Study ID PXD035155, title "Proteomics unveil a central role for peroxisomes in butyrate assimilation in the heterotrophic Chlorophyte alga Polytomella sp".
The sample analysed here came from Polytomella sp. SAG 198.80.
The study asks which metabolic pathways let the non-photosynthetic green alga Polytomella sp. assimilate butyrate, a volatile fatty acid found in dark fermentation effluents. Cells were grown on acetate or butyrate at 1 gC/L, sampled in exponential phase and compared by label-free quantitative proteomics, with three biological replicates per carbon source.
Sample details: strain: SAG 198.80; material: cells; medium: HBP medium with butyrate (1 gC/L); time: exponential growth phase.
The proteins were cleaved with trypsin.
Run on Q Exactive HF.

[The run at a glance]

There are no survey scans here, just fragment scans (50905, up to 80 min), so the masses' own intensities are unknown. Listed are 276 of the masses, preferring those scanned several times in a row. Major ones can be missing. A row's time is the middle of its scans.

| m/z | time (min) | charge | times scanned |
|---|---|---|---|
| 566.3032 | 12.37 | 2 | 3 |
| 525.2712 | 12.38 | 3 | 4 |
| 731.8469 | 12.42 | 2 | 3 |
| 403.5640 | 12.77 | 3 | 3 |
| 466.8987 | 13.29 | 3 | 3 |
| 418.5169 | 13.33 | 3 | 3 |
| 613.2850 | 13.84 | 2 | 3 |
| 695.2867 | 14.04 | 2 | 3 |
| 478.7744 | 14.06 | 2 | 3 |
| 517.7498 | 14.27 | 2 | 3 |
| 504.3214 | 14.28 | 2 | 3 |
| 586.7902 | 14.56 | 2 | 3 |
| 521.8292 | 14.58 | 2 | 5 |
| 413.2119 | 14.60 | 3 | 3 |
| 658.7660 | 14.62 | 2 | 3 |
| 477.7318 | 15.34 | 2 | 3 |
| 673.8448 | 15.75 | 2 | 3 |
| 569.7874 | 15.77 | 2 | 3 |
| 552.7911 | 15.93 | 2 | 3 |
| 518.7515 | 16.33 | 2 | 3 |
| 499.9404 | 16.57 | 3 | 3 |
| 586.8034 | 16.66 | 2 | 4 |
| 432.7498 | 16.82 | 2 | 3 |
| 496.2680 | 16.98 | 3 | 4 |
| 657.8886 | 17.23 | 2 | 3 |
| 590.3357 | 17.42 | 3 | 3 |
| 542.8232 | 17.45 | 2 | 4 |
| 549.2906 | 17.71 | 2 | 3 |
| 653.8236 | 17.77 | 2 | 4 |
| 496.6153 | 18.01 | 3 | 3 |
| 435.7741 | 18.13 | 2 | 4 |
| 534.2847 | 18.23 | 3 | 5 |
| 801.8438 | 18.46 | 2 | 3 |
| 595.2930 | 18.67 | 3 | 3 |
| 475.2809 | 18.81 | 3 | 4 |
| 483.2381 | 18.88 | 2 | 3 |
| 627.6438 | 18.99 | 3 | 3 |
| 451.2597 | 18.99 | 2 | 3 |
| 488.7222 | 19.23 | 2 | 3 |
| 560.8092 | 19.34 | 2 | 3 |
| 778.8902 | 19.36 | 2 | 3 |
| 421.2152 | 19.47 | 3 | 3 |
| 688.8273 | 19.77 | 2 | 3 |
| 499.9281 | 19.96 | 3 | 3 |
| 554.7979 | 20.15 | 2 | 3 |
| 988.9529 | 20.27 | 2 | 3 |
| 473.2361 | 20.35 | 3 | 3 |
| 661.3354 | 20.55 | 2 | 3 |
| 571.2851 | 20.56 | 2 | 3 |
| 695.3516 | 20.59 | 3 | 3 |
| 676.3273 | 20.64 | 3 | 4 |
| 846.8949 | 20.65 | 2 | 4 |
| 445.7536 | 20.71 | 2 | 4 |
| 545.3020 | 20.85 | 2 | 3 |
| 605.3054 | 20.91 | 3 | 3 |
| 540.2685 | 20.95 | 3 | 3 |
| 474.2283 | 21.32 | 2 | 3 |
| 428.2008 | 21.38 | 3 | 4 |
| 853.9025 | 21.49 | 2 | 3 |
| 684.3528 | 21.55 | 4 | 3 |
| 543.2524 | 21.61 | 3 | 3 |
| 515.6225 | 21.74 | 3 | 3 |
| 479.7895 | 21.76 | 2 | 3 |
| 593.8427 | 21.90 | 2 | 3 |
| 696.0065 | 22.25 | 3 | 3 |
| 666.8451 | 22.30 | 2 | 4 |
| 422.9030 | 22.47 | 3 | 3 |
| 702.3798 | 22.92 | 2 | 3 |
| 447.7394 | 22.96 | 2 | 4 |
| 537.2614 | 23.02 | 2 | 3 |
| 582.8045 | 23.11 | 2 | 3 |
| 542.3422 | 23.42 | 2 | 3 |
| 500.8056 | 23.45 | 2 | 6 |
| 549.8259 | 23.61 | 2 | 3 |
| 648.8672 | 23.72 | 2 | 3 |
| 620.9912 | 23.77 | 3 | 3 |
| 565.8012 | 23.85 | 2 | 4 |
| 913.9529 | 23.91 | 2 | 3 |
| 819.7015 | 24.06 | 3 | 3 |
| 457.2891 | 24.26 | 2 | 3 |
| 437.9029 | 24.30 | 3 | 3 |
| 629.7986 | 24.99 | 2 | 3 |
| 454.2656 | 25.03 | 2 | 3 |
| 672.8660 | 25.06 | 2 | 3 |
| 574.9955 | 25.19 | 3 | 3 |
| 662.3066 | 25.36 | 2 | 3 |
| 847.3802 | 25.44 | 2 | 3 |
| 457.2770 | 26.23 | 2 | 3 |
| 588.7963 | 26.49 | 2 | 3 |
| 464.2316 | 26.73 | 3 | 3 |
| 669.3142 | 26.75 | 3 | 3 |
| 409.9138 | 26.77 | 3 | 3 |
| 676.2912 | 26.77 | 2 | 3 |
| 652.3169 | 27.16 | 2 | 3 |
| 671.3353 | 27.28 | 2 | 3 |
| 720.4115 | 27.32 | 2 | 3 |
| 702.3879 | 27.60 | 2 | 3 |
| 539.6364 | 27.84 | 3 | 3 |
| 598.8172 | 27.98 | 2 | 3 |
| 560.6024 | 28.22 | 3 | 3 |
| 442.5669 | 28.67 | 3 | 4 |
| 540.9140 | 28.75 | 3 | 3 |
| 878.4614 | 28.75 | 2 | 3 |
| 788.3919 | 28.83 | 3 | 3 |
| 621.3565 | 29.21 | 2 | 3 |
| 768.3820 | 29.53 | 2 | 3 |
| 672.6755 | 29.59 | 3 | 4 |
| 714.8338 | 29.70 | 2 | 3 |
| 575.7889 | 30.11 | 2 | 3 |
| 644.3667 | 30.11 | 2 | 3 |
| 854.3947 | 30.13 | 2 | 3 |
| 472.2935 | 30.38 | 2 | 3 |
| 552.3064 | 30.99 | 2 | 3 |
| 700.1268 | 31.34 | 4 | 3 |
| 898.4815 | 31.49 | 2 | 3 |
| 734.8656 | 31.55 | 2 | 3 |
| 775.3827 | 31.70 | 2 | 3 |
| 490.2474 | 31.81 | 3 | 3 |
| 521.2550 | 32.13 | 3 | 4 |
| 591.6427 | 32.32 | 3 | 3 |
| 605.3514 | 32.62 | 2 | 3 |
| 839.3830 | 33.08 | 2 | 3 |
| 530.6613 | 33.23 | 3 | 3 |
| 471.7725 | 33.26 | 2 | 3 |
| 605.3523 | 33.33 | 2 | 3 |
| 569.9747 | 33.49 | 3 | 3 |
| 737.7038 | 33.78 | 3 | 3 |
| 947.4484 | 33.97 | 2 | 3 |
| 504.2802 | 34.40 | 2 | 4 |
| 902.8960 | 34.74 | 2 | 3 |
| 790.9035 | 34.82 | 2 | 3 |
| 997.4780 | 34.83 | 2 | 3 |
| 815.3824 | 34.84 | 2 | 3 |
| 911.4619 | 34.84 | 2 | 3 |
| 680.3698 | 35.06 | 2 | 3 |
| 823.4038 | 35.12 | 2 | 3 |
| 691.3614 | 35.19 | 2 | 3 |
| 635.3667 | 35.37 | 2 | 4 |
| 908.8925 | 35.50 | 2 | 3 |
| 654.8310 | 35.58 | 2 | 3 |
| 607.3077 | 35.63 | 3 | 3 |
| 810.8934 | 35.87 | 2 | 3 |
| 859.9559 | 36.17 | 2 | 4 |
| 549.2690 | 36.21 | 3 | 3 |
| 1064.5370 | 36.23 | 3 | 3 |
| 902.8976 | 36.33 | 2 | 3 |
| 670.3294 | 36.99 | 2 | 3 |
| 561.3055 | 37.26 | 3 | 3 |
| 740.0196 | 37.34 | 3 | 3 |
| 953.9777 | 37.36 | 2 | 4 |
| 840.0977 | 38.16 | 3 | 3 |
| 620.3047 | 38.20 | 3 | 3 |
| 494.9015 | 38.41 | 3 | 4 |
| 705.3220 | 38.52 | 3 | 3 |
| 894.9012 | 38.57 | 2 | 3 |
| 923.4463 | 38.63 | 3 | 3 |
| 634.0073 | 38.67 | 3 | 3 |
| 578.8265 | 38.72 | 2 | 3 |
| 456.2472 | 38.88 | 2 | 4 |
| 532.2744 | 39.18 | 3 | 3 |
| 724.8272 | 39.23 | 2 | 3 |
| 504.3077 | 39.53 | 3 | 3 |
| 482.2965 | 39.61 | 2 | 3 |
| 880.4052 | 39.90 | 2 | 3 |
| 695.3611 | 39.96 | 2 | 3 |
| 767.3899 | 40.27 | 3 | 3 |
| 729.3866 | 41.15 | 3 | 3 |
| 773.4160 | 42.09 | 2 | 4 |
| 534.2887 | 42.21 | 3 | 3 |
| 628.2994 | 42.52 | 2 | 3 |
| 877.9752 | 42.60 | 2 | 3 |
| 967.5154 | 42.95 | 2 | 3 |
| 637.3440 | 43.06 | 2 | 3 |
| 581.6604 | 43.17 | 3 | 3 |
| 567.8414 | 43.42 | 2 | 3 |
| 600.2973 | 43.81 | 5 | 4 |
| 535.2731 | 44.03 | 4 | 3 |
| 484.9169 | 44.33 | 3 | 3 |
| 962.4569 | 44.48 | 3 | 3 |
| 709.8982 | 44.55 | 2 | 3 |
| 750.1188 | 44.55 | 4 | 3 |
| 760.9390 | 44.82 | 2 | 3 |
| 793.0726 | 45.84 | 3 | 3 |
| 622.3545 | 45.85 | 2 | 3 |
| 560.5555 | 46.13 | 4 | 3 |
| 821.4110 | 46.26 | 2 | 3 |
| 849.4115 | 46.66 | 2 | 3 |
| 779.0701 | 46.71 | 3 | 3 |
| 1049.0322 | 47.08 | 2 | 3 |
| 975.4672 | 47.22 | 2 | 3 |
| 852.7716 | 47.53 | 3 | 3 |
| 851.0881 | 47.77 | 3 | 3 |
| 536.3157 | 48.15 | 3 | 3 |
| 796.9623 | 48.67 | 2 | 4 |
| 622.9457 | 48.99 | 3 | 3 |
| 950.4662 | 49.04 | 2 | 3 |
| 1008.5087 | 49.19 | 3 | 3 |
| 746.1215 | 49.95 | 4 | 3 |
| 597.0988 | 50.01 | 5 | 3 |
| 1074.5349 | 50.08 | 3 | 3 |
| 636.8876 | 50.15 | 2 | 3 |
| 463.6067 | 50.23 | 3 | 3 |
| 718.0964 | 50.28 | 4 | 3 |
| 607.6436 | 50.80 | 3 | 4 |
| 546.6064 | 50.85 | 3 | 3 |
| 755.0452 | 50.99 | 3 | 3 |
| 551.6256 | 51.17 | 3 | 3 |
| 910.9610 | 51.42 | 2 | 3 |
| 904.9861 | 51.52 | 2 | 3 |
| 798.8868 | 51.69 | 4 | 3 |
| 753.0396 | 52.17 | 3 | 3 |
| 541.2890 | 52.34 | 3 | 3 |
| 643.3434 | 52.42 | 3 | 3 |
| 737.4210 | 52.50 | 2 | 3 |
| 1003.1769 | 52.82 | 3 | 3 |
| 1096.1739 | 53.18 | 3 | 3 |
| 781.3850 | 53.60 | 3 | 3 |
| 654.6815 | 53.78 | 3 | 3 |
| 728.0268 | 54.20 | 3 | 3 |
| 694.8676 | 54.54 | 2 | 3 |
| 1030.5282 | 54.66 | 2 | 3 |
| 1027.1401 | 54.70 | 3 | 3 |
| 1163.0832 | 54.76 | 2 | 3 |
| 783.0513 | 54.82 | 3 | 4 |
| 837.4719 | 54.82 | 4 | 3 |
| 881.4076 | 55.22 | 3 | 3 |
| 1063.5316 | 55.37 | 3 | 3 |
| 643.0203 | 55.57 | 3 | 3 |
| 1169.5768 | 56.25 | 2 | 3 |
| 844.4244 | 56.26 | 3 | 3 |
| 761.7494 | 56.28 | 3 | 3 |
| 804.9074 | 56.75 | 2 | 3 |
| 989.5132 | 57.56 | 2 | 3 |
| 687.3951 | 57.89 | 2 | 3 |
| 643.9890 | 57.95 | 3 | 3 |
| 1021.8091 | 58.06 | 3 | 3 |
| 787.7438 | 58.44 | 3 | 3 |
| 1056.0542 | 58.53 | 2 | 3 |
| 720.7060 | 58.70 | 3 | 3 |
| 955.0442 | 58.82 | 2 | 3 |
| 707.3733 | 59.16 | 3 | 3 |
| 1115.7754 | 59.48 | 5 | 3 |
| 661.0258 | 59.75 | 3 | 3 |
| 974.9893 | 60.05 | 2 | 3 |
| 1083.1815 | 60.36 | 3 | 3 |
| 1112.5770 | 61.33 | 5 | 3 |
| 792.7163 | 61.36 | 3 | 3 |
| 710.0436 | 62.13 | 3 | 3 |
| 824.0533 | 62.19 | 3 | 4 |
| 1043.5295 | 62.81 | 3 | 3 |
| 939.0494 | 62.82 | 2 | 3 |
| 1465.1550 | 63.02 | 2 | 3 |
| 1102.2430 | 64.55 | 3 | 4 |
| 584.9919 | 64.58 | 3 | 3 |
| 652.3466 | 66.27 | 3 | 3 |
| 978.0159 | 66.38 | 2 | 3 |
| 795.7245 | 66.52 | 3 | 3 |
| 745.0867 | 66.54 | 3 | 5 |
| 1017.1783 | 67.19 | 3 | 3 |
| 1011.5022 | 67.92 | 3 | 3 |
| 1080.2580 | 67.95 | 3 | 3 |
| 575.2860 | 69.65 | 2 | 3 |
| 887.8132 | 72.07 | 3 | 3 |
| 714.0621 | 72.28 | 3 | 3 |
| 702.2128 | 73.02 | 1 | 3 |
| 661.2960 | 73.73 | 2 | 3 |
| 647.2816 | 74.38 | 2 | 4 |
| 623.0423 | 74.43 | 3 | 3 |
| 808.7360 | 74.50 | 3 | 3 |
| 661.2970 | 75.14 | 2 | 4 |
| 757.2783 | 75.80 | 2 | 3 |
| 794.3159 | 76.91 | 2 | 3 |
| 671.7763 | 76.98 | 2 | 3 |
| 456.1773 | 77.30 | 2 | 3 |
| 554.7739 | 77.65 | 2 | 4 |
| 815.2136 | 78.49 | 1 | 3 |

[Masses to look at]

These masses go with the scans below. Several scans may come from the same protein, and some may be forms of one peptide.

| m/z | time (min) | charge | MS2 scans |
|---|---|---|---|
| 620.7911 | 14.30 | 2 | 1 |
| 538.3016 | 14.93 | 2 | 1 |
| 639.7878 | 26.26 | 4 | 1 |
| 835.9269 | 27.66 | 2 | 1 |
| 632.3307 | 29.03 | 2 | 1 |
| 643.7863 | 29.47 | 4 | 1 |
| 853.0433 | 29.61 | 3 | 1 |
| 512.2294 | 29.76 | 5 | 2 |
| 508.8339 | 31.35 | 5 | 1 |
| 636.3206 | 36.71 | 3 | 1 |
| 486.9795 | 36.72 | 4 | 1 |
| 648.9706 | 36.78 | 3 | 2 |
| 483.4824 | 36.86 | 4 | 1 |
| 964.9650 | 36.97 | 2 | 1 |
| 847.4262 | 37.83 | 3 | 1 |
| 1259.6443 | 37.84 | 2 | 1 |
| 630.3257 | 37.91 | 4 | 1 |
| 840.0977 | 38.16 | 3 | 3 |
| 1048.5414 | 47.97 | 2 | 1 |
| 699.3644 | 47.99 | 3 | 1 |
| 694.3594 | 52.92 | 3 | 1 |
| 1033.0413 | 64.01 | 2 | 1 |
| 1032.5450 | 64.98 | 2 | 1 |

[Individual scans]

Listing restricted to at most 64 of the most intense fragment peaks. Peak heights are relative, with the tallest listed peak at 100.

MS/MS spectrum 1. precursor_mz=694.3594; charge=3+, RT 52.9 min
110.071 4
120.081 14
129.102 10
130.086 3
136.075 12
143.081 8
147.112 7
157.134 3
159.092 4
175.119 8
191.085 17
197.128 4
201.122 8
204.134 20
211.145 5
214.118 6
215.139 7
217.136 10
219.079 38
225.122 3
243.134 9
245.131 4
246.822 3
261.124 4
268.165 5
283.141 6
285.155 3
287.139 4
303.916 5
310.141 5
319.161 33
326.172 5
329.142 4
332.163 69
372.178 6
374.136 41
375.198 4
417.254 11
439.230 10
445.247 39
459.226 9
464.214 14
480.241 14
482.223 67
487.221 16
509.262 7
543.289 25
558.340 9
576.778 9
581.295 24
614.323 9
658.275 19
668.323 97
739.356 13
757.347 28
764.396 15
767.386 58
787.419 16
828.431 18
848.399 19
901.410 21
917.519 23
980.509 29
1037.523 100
Top candidate: SMLIIPEM[+15.9949]IGNVVSVYN[+0.9840]GK
Assignment confidence: 98%
Runners-up: none close
From: 40S ribosomal protein S15 (PPAR00522_LOCUS2500, A0A7S0UPX5, Polytomella parva)
Fragment matches: 129.102 y1-H2O; 130.086 y1-NH3; 136.075 immonium Y; 147.112 y1; 191.085 a2; 204.134 y2; 211.145 internal-IP; 214.118 internal-NV; 217.136 internal-ML-CO; 219.079 b2; 245.131 internal-ML; 261.124 internal-M[+15.9949]I; 285.155 internal-IGN; 319.161 y3; 332.163 b3; 374.136 internal-PEM[+15.9949]; 375.198 y7-H2O++; 417.254 a4; 445.247 b4; 464.214 y4-H2O; 482.223 y4; 487.221 internal-IPEM[+15.9949]; 581.295 y5; 668.323 y6; 767.386 y7; 980.509 y9; 1037.523 y10

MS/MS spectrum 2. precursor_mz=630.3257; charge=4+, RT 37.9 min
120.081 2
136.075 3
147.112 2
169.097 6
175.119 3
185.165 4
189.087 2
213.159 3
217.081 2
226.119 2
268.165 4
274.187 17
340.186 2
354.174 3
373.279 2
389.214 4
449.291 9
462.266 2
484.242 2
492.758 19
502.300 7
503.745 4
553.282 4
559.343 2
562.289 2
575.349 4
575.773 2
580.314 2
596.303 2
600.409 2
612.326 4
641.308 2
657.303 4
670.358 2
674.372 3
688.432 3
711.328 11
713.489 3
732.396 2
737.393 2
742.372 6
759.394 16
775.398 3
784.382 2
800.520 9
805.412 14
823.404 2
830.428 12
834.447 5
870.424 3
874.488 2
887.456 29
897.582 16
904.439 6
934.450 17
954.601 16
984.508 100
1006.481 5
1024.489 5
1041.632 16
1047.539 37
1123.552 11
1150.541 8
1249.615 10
Top candidate: GSPLEKYEYTVPAVPGAQEIDVR
Assignment confidence: 99%
Runners-up: none close
From: Enoyl reductase (ER) domain-containing protein (PPAR00522_LOCUS15430, A0A7S0VAU5, Polytomella parva)
Fragment matches: 136.075 immonium Y; 169.097 internal-PA; 175.119 y1; 226.119 internal-PGA; 268.165 internal-VPA; 274.187 y2; 340.186 internal-PLE; 354.174 internal-PGAQ; 389.214 y3; 484.242 b5; 492.758 y9++; 502.300 y4; 575.773 b10-H2O++; 596.303 internal-PGAQEI; 742.372 y6-NH3; 759.394 y6; 775.398 b7; 830.428 y7; 870.424 y8-NH3; 887.456 y8; 904.439 b8; 984.508 y9; 1150.541 b10-H2O; 1249.615 b11-H2O

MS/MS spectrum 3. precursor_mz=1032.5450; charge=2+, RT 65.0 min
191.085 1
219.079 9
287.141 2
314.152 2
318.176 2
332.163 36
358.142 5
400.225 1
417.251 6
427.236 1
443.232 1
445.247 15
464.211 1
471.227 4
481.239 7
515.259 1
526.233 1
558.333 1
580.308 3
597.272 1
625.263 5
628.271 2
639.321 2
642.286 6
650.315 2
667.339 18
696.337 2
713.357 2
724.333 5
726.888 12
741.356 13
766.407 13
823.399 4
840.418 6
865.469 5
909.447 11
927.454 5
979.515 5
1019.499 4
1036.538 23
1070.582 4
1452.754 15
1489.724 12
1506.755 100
Relative to scan 1, this peptide measures about 16.98 Da lighter. Recurring here: scan 1's b2, b3 and b4.
Top candidate: SMLIIPEMIGNVVSVYNGK
Assignment confidence: 99%
Runners-up: none close
From: 40S ribosomal protein S15 (PPAR00522_LOCUS2500, A0A7S0UPX5, Polytomella parva)
Fragment matches: 191.085 a2; 219.079 b2; 314.152 b3-H2O; 318.176 y3; 332.163 b3; 358.142 internal-PEM; 417.251 a4; 427.236 b4-H2O; 445.247 b4; 464.211 y4-NH3; 471.227 internal-IPEM; 481.239 y4; 558.333 b5; 580.308 y5; 642.286 internal-PEMIGN; 650.315 y6-NH3; 667.339 y6; 766.407 y7; 865.469 y8; 979.515 y9; 1036.538 y10; 1489.724 y14-NH3; 1506.755 y14

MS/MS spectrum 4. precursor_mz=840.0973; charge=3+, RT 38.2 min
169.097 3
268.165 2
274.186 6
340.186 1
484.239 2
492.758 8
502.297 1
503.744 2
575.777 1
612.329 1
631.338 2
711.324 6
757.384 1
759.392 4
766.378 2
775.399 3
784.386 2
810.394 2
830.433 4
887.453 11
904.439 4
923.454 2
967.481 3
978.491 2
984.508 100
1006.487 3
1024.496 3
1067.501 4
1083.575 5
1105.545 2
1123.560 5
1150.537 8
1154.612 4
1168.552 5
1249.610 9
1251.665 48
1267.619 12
The same neutral mass as scan 2, at another charge and at about the same time. Recurring here: scan 2's b8, y2, y4, y6, y7, y8, y9 and y9++.
Top candidate: GSPLEKYEYTVPAVPGAQEIDVR
Assignment confidence: 99%
Runners-up: none close
From: Enoyl reductase (ER) domain-containing protein (PPAR00522_LOCUS15430, A0A7S0VAU5, Polytomella parva)
Fragment matches: 169.097 internal-PA; 268.165 internal-VPA; 274.186 y2; 340.186 internal-PLE; 484.239 b5; 492.758 y9++; 502.297 y4; 575.777 b10-H2O++; 612.329 b6; 631.338 y5; 757.384 b7-H2O; 759.392 y6; 775.399 b7; 830.433 y7; 887.453 y8; 904.439 b8; 967.481 y9-NH3; 984.508 y9; 1067.501 b9; 1083.575 y10; 1150.537 b10-H2O; 1154.612 y11; 1168.552 b10; 1249.610 b11-H2O; 1251.665 y12; 1267.619 b11

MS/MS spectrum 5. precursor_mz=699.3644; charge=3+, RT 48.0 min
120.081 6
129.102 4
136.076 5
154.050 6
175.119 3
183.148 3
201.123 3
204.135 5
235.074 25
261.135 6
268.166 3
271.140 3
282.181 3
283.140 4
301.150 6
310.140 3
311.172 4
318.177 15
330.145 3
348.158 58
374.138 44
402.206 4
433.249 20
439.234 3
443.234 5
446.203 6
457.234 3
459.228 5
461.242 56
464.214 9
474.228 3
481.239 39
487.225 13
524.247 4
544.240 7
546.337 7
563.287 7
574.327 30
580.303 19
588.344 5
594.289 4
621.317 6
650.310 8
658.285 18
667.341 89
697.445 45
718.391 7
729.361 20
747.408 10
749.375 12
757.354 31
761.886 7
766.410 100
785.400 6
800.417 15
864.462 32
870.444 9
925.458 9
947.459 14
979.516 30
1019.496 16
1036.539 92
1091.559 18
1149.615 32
Relative to scan 3, this peptide measures about 32.00 Da heavier. The peaks in common include scan 3's y3, y4, y5, y6, y7, y9 and y10.
Top candidate: SM[+15.9949]LIIPEM[+15.9949]IGNVVSVYNGK
Assignment confidence: 99%
Runners-up: none close
From: 40S ribosomal protein S15 (PPAR00522_LOCUS2500, A0A7S0UPX5, Polytomella parva)
Fragment matches: 129.102 y1-H2O; 136.076 immonium Y; 204.135 y2; 235.074 b2; 271.140 internal-GNV; 301.150 y3-NH3; 318.177 y3; 330.145 b3-H2O; 348.158 b3; 374.138 internal-PEM[+15.9949]; 433.249 a4; 443.234 b4-H2O; 461.242 b4; 464.214 y4-NH3; 481.239 y4; 487.225 internal-IPEM[+15.9949]; 544.240 internal-PEM[+15.9949]IG; 563.287 y5-NH3; 574.327 b5; 580.303 y5; 650.310 y6-NH3; 658.285 internal-PEM[+15.9949]IGN; 667.341 y6; 749.375 y7-NH3; 761.886 y14++; 766.410 y7; 800.417 b7; 947.459 b8; 979.516 y9; 1036.539 y10; 1149.615 y11

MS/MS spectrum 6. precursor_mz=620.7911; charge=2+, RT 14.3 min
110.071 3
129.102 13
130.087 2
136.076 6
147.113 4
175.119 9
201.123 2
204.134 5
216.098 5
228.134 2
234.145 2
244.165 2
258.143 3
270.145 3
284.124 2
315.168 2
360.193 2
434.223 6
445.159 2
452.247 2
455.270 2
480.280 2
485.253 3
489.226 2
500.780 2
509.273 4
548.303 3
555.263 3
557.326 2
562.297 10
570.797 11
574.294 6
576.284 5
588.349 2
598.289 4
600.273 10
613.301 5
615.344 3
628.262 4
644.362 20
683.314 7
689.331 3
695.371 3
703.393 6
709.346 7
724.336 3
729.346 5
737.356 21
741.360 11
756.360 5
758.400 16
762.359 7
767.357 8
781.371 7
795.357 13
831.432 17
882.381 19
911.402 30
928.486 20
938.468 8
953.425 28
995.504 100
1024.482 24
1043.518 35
Top candidate: SSIADEEFSQK
Assignment confidence: 90%
Runners-up: none close
From: Aldehyde dehydrogenase domain-containing protein (PPAR00522_LOCUS22303, A0A7S0VM25, Polytomella parva)
Fragment matches: 129.102 y1-H2O; 130.087 y1-NH3; 147.113 y1; 258.143 y2-NH3; 270.145 b3-H2O; 509.273 y4; 767.357 y6; 882.381 y7; 953.425 y8

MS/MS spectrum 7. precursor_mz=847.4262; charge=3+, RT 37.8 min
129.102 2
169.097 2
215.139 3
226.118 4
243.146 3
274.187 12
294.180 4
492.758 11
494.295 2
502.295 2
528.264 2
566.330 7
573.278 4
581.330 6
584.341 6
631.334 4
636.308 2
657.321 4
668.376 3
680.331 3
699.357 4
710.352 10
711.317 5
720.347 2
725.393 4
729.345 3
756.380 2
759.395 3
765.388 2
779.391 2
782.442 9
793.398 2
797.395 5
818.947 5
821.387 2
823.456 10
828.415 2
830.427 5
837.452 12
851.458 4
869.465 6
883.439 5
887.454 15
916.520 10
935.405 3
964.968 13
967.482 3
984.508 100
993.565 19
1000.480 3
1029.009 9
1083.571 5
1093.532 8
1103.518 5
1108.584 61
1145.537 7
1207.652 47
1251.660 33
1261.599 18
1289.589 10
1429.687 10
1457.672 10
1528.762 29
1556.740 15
Against scan 2, this peptide measures about 21.98 Da heavier. Recurring here: scan 2's y2, y4, y6, y7, y8, y9 and y9++.
Top candidate: GSPLEKYEYTVPAVPGAQEIDVR, carrying a sodium ion in place of a proton (+21.982 Da) at an undetermined site
Assignment confidence: 90%
Runners-up: none close
From: Enoyl reductase (ER) domain-containing protein (PPAR00522_LOCUS15430, A0A7S0VAU5, Polytomella parva)
Fragment matches: 169.097 internal-PA; 226.118 internal-PGA; 274.187 y2; 492.758 y9++; 502.295 y4; 631.334 y5; 636.308 b11-H2O++; 720.347 b13-H2O++; 729.345 b13++; 759.395 y6; 828.415 y22+++; 830.427 y7; 883.439 y16++; 887.454 y8; 964.968 y17++; 967.482 y9-NH3; 984.508 y9; 1029.009 y18++; 1083.571 y10; 1093.532 y19++; 1251.660 y12; 1261.599 a11; 1289.589 b11; 1429.687 a13; 1457.672 b13; 1528.762 a14; 1556.740 b14

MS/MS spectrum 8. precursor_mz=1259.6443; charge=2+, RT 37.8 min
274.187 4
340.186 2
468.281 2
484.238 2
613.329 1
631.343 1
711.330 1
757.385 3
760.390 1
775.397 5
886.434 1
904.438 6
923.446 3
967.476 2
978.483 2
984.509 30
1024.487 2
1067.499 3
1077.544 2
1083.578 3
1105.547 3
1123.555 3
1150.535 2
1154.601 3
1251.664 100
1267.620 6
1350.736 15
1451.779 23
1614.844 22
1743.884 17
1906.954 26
Same neutral mass as scan 2, in a different charge state and at about the same time. The peaks in common include scan 2's b5, b7, b8, y2 and y9.
Top candidate: GSPLEKYEYTVPAVPGAQEIDVR
Assignment confidence: 99%
Runners-up: none close
From: Enoyl reductase (ER) domain-containing protein (PPAR00522_LOCUS15430, A0A7S0VAU5, Polytomella parva)
Fragment matches: 274.187 y2; 340.186 internal-PLE; 468.281 internal-PLEK; 484.238 b5; 613.329 y5-H2O; 631.343 y5; 757.385 b7-H2O; 760.390 internal-PLEKYE; 775.397 b7; 886.434 b8-H2O; 904.438 b8; 967.476 y9-NH3; 984.509 y9; 1067.499 b9; 1083.578 y10; 1150.535 b10-H2O; 1154.601 y11; 1251.664 y12; 1267.620 b11; 1350.736 y13; 1451.779 y14; 1614.844 y15; 1743.884 y16; 1906.954 y17

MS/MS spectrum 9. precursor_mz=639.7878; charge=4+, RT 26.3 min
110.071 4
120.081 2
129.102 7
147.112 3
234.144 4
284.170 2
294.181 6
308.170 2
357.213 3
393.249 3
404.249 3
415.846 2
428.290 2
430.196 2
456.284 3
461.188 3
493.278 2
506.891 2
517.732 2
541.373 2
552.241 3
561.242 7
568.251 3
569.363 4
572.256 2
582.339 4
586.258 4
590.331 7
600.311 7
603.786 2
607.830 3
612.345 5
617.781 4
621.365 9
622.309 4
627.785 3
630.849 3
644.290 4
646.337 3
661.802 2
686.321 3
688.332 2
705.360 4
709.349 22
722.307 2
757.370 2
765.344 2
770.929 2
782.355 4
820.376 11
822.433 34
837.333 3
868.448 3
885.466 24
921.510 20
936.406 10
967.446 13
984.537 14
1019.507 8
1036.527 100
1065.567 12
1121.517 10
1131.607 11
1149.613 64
Top candidate: VTHNGLC[+57.0215]HSDLHM[+15.9949]AFDDWGISK
Assignment confidence: 99%
Runners-up: none close
From: Enoyl reductase (ER) domain-containing protein (PPAR00522_LOCUS15430, A0A7S0VAU5, Polytomella parva)
Fragment matches: 110.071 immonium H; 120.081 immonium F; 129.102 y1-H2O; 147.112 y1; 234.144 y2; 404.249 y4; 506.891 b13+++; 552.241 b10-H2O++; 561.242 b10++; 590.331 y5; 617.781 b11++; 661.802 y11++; 686.321 b12++; 688.332 y6-NH3; 705.360 y6; 765.344 b7-NH3; 782.355 b7; 820.376 y7; 967.446 y8; 1121.517 y10-CH4SO

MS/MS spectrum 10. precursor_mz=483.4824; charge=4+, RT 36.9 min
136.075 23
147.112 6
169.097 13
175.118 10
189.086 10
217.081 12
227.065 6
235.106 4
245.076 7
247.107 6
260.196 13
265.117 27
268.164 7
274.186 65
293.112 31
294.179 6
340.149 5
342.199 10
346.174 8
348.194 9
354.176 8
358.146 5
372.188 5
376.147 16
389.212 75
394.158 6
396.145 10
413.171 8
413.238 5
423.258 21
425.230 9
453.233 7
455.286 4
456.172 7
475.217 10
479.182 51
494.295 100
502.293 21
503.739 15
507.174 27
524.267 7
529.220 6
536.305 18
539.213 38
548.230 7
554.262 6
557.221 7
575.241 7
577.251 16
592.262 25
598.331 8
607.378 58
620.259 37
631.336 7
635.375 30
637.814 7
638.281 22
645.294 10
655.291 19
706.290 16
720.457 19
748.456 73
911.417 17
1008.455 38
Relative to scan 2, this peptide measures about 587.37 Da lighter. The peaks in common include that scan's y1, y2, y3 and y4.
Top candidate: YEYTVPAVPGAQEIDVR plus an aluminium ion in place of three protons (+23.958 Da), site not determined
Assignment confidence: 90%
Runners-up: none close
From: Enoyl reductase (ER) domain-containing protein (PPAR00522_LOCUS15430, A0A7S0VAU5, Polytomella parva)
Fragment matches: 136.075 immonium Y; 175.118 y1; 265.117 a2; 268.164 internal-VPA; 274.186 y2; 293.112 b2; 354.176 internal-PGAQ; 372.188 y3-NH3; 376.147 internal-EYT-H2O; 389.212 y3; 394.158 internal-EYT; 456.172 b3; 502.293 y4; 507.174 internal-PGAQE[+23.9581]; 539.213 b4-H2O; 554.262 y10++; 557.221 b4; 620.259 internal-PGAQE[+23.9581]I; 638.281 b5-H2O; 655.291 y5; 911.417 y8; 1008.455 y9

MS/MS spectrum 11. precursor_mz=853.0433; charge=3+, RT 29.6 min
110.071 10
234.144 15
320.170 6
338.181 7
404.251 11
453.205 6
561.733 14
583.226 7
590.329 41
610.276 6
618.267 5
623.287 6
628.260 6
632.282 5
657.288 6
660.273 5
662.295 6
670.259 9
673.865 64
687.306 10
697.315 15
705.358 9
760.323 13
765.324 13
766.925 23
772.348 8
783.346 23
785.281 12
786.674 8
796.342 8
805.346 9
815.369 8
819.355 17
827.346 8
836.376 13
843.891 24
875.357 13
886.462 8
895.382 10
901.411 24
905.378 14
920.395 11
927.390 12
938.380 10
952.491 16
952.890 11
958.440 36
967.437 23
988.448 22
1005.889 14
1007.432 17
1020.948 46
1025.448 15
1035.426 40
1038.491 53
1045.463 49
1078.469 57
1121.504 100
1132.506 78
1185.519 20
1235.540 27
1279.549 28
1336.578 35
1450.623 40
Relative to scan 9, the neutral mass is about 0.99 Da heavier. Recurring here: scan 9's y2, y4, y5, y6 and y8. Moved by the same mass, divided by the ion's charge: scan 9's b7 to 783.346, b10++ to 561.733, b11++ to 618.267.
Top candidate: VTHN[+0.9840]GLC[+57.0215]HSDLHM[+15.9949]AFDDWGISK
Assignment confidence: 98%
Runners-up: none close
From: Enoyl reductase (ER) domain-containing protein (PPAR00522_LOCUS15430, A0A7S0VAU5, Polytomella parva)
Fragment matches: 110.071 immonium H; 234.144 y2; 320.170 b3-H2O; 338.181 b3; 404.251 y4; 453.205 b4; 561.733 b10++; 590.329 y5; 618.267 b11++; 705.358 y6; 760.323 b13++; 765.324 b7-H2O; 783.346 b7; 819.355 y14++; 920.395 b8; 967.437 y8; 1007.432 b9; 1038.491 y9; 1185.519 y10; 1235.540 b11

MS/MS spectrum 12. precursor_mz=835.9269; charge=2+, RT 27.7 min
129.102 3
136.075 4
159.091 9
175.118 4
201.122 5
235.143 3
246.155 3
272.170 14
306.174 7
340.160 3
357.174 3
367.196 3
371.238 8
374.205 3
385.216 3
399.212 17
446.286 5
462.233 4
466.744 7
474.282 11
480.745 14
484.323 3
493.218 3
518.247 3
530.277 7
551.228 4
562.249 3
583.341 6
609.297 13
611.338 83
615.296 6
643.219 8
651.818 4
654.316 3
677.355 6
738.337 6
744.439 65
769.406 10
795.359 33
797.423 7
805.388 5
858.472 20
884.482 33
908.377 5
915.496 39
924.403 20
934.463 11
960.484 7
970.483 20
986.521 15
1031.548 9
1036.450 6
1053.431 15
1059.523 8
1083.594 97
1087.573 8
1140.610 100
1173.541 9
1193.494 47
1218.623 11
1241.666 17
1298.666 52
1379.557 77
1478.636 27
Top candidate: DIGSGTGPAGNPYLVPR
Assignment confidence: 99%
Runners-up: none close
From: Aldehyde dehydrogenase domain-containing protein (PPAR00522_LOCUS22303, A0A7S0VM25, Polytomella parva)
Fragment matches: 136.075 immonium Y; 175.118 y1; 201.122 a2; 272.170 y2; 340.160 internal-PAGN; 371.238 y3; 374.205 internal-PYL; 484.323 y4; 738.337 b9-H2O; 744.439 y6; 769.406 y16-H2O++; 795.359 b10-H2O; 858.472 y7; 915.496 y8; 986.521 y9; 1083.594 y10; 1140.610 y11; 1241.666 y12; 1298.666 y13

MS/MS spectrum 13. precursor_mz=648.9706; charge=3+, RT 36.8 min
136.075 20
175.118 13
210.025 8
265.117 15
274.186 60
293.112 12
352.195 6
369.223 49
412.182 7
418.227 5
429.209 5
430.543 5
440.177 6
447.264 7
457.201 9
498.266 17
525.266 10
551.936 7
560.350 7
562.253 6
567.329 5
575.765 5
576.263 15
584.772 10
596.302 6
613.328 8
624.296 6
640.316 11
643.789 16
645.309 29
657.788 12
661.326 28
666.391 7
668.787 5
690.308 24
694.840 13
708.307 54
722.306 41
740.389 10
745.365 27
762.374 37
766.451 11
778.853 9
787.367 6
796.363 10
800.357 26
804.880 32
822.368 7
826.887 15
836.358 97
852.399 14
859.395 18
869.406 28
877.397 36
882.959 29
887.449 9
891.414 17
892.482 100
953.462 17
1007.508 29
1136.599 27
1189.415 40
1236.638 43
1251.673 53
Top candidate: YEYTVPAVPGAQEIDVR + a calcium ion in place of two protons (+37.947 Da) (site open)
Assignment confidence: 40%
Runners-up: something unlisted [60%]
From: Enoyl reductase (ER) domain-containing protein (PPAR00522_LOCUS15430, A0A7S0VAU5, Polytomella parva), if the peptide is right
Fragment matches: 136.075 immonium Y; 175.118 y1; 265.117 a2; 274.186 y2; 293.112 b2; 645.309 y12++; 694.840 y13++; 745.365 y14++; 891.414 y16++

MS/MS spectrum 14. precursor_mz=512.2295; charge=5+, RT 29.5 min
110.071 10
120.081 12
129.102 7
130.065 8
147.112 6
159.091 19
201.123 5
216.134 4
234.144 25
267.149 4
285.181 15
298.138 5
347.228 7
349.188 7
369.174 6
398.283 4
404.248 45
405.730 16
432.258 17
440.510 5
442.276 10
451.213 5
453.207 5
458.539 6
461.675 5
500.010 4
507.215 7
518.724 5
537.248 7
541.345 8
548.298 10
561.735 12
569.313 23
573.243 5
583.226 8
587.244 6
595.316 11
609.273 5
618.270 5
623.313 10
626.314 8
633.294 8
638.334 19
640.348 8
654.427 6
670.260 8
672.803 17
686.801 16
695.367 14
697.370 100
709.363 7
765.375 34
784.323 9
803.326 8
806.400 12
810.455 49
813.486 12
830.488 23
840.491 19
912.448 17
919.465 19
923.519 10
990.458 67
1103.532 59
Same neutral mass as scan 11, at another charge and at about the same time. Shared peaks include that scan's b4, b10++, b11++, y2 and y4.
Top candidate: VTHN[+0.9840]GLC[+57.0215]HSDLHM[+15.9949]AFDDWGISK
Assignment confidence: 80%
Runners-up: VTHN[+0.9840]GLC[+57.0215]HSDLHMAFDDW[+15.9949]GISK [15%]
From: Enoyl reductase (ER) domain-containing protein (PPAR00522_LOCUS15430, A0A7S0VAU5, Polytomella parva)
Fragment matches for the leading candidate: 110.071 immonium H; 120.081 immonium F; 129.102 y1-H2O; 147.112 y1; 159.091 immonium W; 201.123 b2; 216.134 y2-H2O; 234.144 y2; 347.228 y3; 404.248 y4; 453.207 b4; 507.215 b13+++; 561.735 b10++; 595.316 a6; 609.273 b11-H2O++; 618.270 b11++; 623.313 b6; 686.801 b12++

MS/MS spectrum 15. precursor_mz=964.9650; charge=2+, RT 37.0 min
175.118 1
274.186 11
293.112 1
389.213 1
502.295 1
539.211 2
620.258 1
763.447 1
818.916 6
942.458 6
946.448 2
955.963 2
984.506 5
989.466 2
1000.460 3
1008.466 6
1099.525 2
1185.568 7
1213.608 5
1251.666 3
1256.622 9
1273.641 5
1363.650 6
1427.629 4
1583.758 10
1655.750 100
Top candidate: unassigned

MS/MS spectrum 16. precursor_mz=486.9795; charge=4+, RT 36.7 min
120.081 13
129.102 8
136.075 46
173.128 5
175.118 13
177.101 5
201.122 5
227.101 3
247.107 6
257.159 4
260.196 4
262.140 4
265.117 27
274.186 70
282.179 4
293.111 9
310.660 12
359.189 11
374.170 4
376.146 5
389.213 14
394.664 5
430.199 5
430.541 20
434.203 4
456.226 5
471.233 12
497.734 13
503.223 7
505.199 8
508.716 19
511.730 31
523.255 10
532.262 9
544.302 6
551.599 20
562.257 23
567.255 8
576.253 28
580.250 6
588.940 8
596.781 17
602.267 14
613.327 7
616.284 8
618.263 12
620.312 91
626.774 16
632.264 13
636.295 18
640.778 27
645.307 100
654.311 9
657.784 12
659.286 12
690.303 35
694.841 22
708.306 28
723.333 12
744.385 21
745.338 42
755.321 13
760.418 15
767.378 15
Compared with scan 10, this peptide measures about 13.99 Da heavier. Recurring here: scan 10's b2, y1, y2 and y3.
Top candidate: YEYTVPAVPGAQEIDVR with a calcium ion in place of two protons (+37.947 Da) (unlocalised)
Assignment confidence: 90%
Runners-up: none close
From: Enoyl reductase (ER) domain-containing protein (PPAR00522_LOCUS15430, A0A7S0VAU5, Polytomella parva)
Fragment matches: 136.075 immonium Y; 175.118 y1; 257.159 y2-NH3; 265.117 a2; 274.186 y2; 293.111 b2; 389.213 y3; 511.730 y9++; 596.781 y11++; 645.307 y12++; 694.841 y13++

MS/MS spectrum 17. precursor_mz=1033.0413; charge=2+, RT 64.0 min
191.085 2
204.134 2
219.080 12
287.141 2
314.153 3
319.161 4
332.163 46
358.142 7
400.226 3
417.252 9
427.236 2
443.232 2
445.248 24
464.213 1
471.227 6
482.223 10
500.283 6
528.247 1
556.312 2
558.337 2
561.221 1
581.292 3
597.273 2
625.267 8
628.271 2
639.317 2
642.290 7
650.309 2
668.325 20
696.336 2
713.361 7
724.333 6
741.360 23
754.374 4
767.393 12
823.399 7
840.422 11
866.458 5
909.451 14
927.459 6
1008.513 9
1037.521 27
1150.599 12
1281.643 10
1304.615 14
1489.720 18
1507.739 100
Compared with scan 3, this peptide measures about 0.99 Da heavier. Recurring here: that scan's b2, b3, b4 and b5. Shifted by that mass: scan 3's y3 to 319.161, y4 to 482.223, y5 to 581.292, y6 to 668.325, y7 to 767.393.
Top candidate: SMLIIPEMIGNVVSVYN[+0.9840]GK
Assignment confidence: 99%
Runners-up: none close
From: 40S ribosomal protein S15 (PPAR00522_LOCUS2500, A0A7S0UPX5, Polytomella parva)
Fragment matches: 191.085 a2; 204.134 y2; 219.080 b2; 314.153 b3-H2O; 319.161 y3; 332.163 b3; 358.142 internal-PEM; 417.252 a4; 427.236 b4-H2O; 445.248 b4; 464.213 y4-H2O; 471.227 internal-IPEM; 482.223 y4; 528.247 internal-PEMIG; 558.337 b5; 581.292 y5; 642.290 internal-PEMIGN; 650.309 y6-H2O; 668.325 y6; 754.374 y14++; 767.393 y7; 866.458 y8; 1037.521 y10; 1150.599 y11; 1281.643 y12; 1489.720 y14-H2O; 1507.739 y14

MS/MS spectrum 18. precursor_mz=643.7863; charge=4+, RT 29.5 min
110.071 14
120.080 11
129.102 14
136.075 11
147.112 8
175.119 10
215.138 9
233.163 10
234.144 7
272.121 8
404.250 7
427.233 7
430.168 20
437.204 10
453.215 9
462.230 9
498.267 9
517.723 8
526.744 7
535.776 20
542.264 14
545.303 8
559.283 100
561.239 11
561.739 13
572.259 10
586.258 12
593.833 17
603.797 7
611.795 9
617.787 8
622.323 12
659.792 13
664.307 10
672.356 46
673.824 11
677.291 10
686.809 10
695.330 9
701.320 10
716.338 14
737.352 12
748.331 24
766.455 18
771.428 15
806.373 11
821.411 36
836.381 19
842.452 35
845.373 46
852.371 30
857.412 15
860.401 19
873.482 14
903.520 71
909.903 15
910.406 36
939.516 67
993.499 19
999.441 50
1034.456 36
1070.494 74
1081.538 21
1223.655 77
Top candidate: VTHNGLC[+57.0215]HSDLHMAFDDW[+31.9898]GISK
Assignment confidence: 40%
Runners-up: something unlisted [60%]
From: Enoyl reductase (ER) domain-containing protein (PPAR00522_LOCUS15430, A0A7S0VAU5, Polytomella parva), if the peptide is right
Fragment matches: 110.071 immonium H; 120.080 immonium F; 129.102 y1-H2O; 147.112 y1; 234.144 y2; 404.250 y4; 526.744 y9-H2O++; 561.239 b10++; 561.739 b10++ iso1; 617.787 b11++; 622.323 b6; 737.352 y6; 852.371 y7; 909.903 b16-NH3++; 999.441 y8; 1070.494 y9

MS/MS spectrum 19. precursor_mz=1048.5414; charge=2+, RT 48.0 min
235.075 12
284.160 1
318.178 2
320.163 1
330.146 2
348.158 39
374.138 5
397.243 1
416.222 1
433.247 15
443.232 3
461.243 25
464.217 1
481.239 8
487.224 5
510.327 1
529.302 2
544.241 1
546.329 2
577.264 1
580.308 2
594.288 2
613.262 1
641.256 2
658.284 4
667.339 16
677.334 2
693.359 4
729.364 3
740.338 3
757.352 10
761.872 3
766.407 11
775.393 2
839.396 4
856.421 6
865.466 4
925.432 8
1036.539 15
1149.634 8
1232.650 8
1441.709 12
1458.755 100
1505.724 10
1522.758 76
The same neutral mass as scan 5, in a different charge state and at about the same time. The peaks in common include that scan's b4, y3, y4, y5, y6, y7, y10 and y11.
Top candidate: SM[+15.9949]LIIPEM[+15.9949]IGNVVSVYNGK
Assignment confidence: 99%
Runners-up: none close
From: 40S ribosomal protein S15 (PPAR00522_LOCUS2500, A0A7S0UPX5, Polytomella parva)
Fragment matches: 235.075 b2; 284.160 b3-CH4SO; 318.178 y3; 320.163 a3; 330.146 b3-H2O; 348.158 b3; 374.138 internal-PEM[+15.9949]; 397.243 b4-CH4SO; 433.247 a4; 443.232 b4-H2O; 461.243 b4; 464.217 y4-NH3; 481.239 y4; 487.224 internal-IPEM[+15.9949]; 510.327 b5-CH4SO; 544.241 internal-PEM[+15.9949]IG; 580.308 y5; 658.284 internal-PEM[+15.9949]IGN; 667.339 y6; 766.407 y7; 1036.539 y10; 1149.634 y11; 1458.755 y14-CH4SO; 1505.724 y14-NH3; 1522.758 y14

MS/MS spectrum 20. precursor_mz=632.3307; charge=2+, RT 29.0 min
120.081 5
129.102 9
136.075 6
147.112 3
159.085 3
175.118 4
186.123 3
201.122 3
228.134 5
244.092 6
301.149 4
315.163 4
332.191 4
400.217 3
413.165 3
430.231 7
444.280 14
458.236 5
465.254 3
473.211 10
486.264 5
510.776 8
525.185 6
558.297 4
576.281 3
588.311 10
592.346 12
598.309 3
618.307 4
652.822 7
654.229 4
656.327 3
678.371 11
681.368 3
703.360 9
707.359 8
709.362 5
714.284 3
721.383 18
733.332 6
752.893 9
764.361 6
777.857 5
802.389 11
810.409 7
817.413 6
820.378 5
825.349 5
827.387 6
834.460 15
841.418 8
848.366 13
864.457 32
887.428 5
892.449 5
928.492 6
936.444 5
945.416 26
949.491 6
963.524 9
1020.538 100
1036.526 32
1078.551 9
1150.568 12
Top candidate: LNSDLEFINAK
Assignment confidence: 99%
Runners-up: none close
From: Aldehyde dehydrogenase domain-containing protein (PPAR00522_LOCUS22303, A0A7S0VM25, Polytomella parva)
Fragment matches: 120.081 immonium F; 129.102 y1-H2O; 147.112 y1; 201.122 y2-NH3; 228.134 b2; 315.163 b3; 332.191 y3; 413.165 b4-NH3; 592.346 y5; 721.383 y6; 834.460 y7; 949.491 y8; 1036.526 y9; 1150.568 y10

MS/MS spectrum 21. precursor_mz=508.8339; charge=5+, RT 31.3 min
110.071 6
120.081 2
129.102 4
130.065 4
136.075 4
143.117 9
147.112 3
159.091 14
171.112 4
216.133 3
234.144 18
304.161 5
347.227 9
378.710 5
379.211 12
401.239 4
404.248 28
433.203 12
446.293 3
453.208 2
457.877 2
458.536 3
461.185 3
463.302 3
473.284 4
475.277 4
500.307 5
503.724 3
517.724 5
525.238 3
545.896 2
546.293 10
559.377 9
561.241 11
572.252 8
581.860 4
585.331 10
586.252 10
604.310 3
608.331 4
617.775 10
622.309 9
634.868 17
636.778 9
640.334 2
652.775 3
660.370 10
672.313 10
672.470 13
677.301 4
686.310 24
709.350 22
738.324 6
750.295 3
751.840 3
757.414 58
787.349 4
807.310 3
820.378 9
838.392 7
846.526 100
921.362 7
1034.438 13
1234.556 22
Compared with scan 9, this peptide measures about 15.99 Da lighter. Recurring here: scan 9's b10++, b12++, y1, y2, y4 and y7.
Top candidate: VTHNGLC[+57.0215]HSDLHMAFDDWGISK
Assignment confidence: 99%
Runners-up: none close
From: Enoyl reductase (ER) domain-containing protein (PPAR00522_LOCUS15430, A0A7S0VAU5, Polytomella parva)
Fragment matches: 110.071 immonium H; 120.081 immonium F; 129.102 y1-H2O; 147.112 y1; 159.091 immonium W; 216.133 y2-H2O; 234.144 y2; 347.227 y3; 404.248 y4; 453.208 internal-HSDL; 457.877 b12+++; 503.724 b9++; 525.238 b14+++; 561.241 b10++; 677.301 b12-H2O++; 686.310 b12++; 787.349 b14++; 820.378 y7; 1234.556 b11
Likely co-fragmented peptide: IVLHLKEDQLEYLEER/4 at m/z 507.52, with 304.161 y2; 433.203 y3; 463.302 b4; 709.350 y5; 838.392 y6

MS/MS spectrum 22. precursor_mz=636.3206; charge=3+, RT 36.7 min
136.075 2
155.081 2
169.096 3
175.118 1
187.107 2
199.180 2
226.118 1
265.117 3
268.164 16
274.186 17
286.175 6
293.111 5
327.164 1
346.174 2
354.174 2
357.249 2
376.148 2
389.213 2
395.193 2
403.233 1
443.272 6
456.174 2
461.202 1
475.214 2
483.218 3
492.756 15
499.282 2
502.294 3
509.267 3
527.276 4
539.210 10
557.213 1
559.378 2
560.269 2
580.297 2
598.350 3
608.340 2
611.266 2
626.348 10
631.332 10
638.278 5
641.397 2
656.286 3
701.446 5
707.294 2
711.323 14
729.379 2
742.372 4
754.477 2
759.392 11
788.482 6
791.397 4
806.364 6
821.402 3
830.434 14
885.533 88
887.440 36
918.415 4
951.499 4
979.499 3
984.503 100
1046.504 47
Compared with scan 10, this peptide measures about 23.96 Da lighter. Recurring here: scan 10's b2, b3, b4, y1, y2, y3 and y4. Moved by the same mass: that scan's y5 to 631.332, y9 to 984.503.
Top candidate: YEYTVPAVPGAQEIDVR
Assignment confidence: 99%
Runners-up: none close
From: Enoyl reductase (ER) domain-containing protein (PPAR00522_LOCUS15430, A0A7S0VAU5, Polytomella parva)
Fragment matches: 136.075 immonium Y; 155.081 internal-PG; 169.096 internal-PA; 175.118 y1; 226.118 internal-PGA; 265.117 a2; 268.164 internal-VPA; 274.186 y2; 293.111 b2; 354.174 internal-PGAQ; 389.213 y3; 456.174 b3; 483.218 internal-PGAQE; 492.756 y9++; 502.294 y4; 539.210 b4-H2O; 557.213 b4; 631.332 y5; 638.278 b5-H2O; 656.286 b5; 742.372 y6-NH3; 759.392 y6; 806.364 b7-H2O; 830.434 y7; 984.503 y9

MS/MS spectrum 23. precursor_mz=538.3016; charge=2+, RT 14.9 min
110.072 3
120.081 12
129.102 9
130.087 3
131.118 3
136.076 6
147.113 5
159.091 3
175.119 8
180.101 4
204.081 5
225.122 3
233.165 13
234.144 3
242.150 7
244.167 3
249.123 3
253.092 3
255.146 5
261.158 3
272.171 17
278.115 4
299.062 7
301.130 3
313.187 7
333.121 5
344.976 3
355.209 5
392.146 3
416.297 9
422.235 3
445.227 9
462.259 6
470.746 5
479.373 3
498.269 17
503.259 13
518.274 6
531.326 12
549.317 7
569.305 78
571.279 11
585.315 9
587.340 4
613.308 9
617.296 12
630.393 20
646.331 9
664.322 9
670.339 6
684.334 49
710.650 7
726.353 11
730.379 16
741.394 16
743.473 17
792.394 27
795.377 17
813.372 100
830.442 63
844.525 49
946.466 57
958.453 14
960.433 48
Top candidate: C[+57.0215]ATLVDKLR
Assignment confidence: 90%
Runners-up: none close
From: 40S ribosomal protein S15 (PPAR00522_LOCUS2500, A0A7S0UPX5, Polytomella parva)
Fragment matches: 175.119 y1; 204.081 a2; 333.121 b3; 416.297 y3; 531.326 y4; 630.393 y5; 743.473 y6; 844.525 y7

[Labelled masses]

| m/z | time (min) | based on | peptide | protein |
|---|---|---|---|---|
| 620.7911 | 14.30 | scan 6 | SSIADEEFSQK | Aldehyde dehydrogenase domain-containing protein (A0A7S0VM25) |
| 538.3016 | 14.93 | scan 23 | C[+57.0215]ATLVDKLR | 40S ribosomal protein S15 (A0A7S0UPX5) |
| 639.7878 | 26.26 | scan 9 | VTHNGLC[+57.0215]HSDLHM[+15.9949]AFDDWGISK | Enoyl reductase (ER) domain-containing protein (A0A7S0VAU5) |
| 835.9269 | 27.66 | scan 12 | DIGSGTGPAGNPYLVPR | Aldehyde dehydrogenase domain-containing protein (A0A7S0VM25) |
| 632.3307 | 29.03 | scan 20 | LNSDLEFINAK | Aldehyde dehydrogenase domain-containing protein (A0A7S0VM25) |
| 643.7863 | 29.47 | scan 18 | VTHNGLC[+57.0215]HSDLHMAFDDW[+31.9898]GISK (only a guess) | Enoyl reductase (ER) domain-containing protein (A0A7S0VAU5), if the peptide is right |
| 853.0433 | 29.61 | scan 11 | VTHN[+0.9840]GLC[+57.0215]HSDLHM[+15.9949]AFDDWGISK | Enoyl reductase (ER) domain-containing protein (A0A7S0VAU5) |
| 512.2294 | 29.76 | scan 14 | VTHN[+0.9840]GLC[+57.0215]HSDLHM[+15.9949]AFDDWGISK (site uncertain) | Enoyl reductase (ER) domain-containing protein (A0A7S0VAU5) |
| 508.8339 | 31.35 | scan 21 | VTHNGLC[+57.0215]HSDLHMAFDDWGISK | Enoyl reductase (ER) domain-containing protein (A0A7S0VAU5) |
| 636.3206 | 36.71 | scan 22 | YEYTVPAVPGAQEIDVR | Enoyl reductase (ER) domain-containing protein (A0A7S0VAU5) |
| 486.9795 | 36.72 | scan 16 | YEYTVPAVPGAQEIDVR plus a calcium ion in place of two protons (+37.947 Da), site not determined | Enoyl reductase (ER) domain-containing protein (A0A7S0VAU5) |
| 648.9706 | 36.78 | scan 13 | YEYTVPAVPGAQEIDVR plus a calcium ion in place of two protons (+37.947 Da), site not determined (only a guess) | Enoyl reductase (ER) domain-containing protein (A0A7S0VAU5), if the peptide is right |
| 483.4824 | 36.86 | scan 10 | YEYTVPAVPGAQEIDVR plus an aluminium ion in place of three protons (+23.958 Da), site not determined | Enoyl reductase (ER) domain-containing protein (A0A7S0VAU5) |
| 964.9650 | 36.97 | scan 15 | unlabelled | - |
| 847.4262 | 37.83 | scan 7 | GSPLEKYEYTVPAVPGAQEIDVR + a sodium ion in place of a proton (+21.982 Da) (site open) | Enoyl reductase (ER) domain-containing protein (A0A7S0VAU5) |
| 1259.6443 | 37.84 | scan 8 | GSPLEKYEYTVPAVPGAQEIDVR | Enoyl reductase (ER) domain-containing protein (A0A7S0VAU5) |
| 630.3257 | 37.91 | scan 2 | GSPLEKYEYTVPAVPGAQEIDVR | Enoyl reductase (ER) domain-containing protein (A0A7S0VAU5) |
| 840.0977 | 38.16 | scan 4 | GSPLEKYEYTVPAVPGAQEIDVR | Enoyl reductase (ER) domain-containing protein (A0A7S0VAU5) |
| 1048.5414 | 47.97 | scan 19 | SM[+15.9949]LIIPEM[+15.9949]IGNVVSVYNGK | 40S ribosomal protein S15 (A0A7S0UPX5) |
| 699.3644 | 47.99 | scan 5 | SM[+15.9949]LIIPEM[+15.9949]IGNVVSVYNGK | 40S ribosomal protein S15 (A0A7S0UPX5) |
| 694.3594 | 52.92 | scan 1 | SMLIIPEM[+15.9949]IGNVVSVYN[+0.9840]GK | 40S ribosomal protein S15 (A0A7S0UPX5) |
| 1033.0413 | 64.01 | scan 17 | SMLIIPEMIGNVVSVYN[+0.9840]GK | 40S ribosomal protein S15 (A0A7S0UPX5) |
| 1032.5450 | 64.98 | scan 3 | SMLIIPEMIGNVVSVYNGK | 40S ribosomal protein S15 (A0A7S0UPX5) |

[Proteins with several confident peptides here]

- Scans 1, 3, 5, 17, 19 and 23: 2 peptides of 40S ribosomal protein S15 (PPAR00522_LOCUS2500, A0A7S0UPX5, Polytomella parva). These scans cover residues 64-72 and 93-111 of its 156 residues.
- Scans 2, 4, 7, 8, 9, 10, 11, 14, 16, 21 and 22: 3 peptides of Enoyl reductase (ER) domain-containing protein (PPAR00522_LOCUS15430, A0A7S0VAU5, Polytomella parva). These scans cover residues 92-136 of its 425 residues. Scans 13 and 18 may belong here too.
- Scans 6, 12 and 20: 3 peptides of Aldehyde dehydrogenase domain-containing protein (PPAR00522_LOCUS22303, A0A7S0VM25, Polytomella parva). These scans cover residues 6-27 and 590-606 of its 659 residues.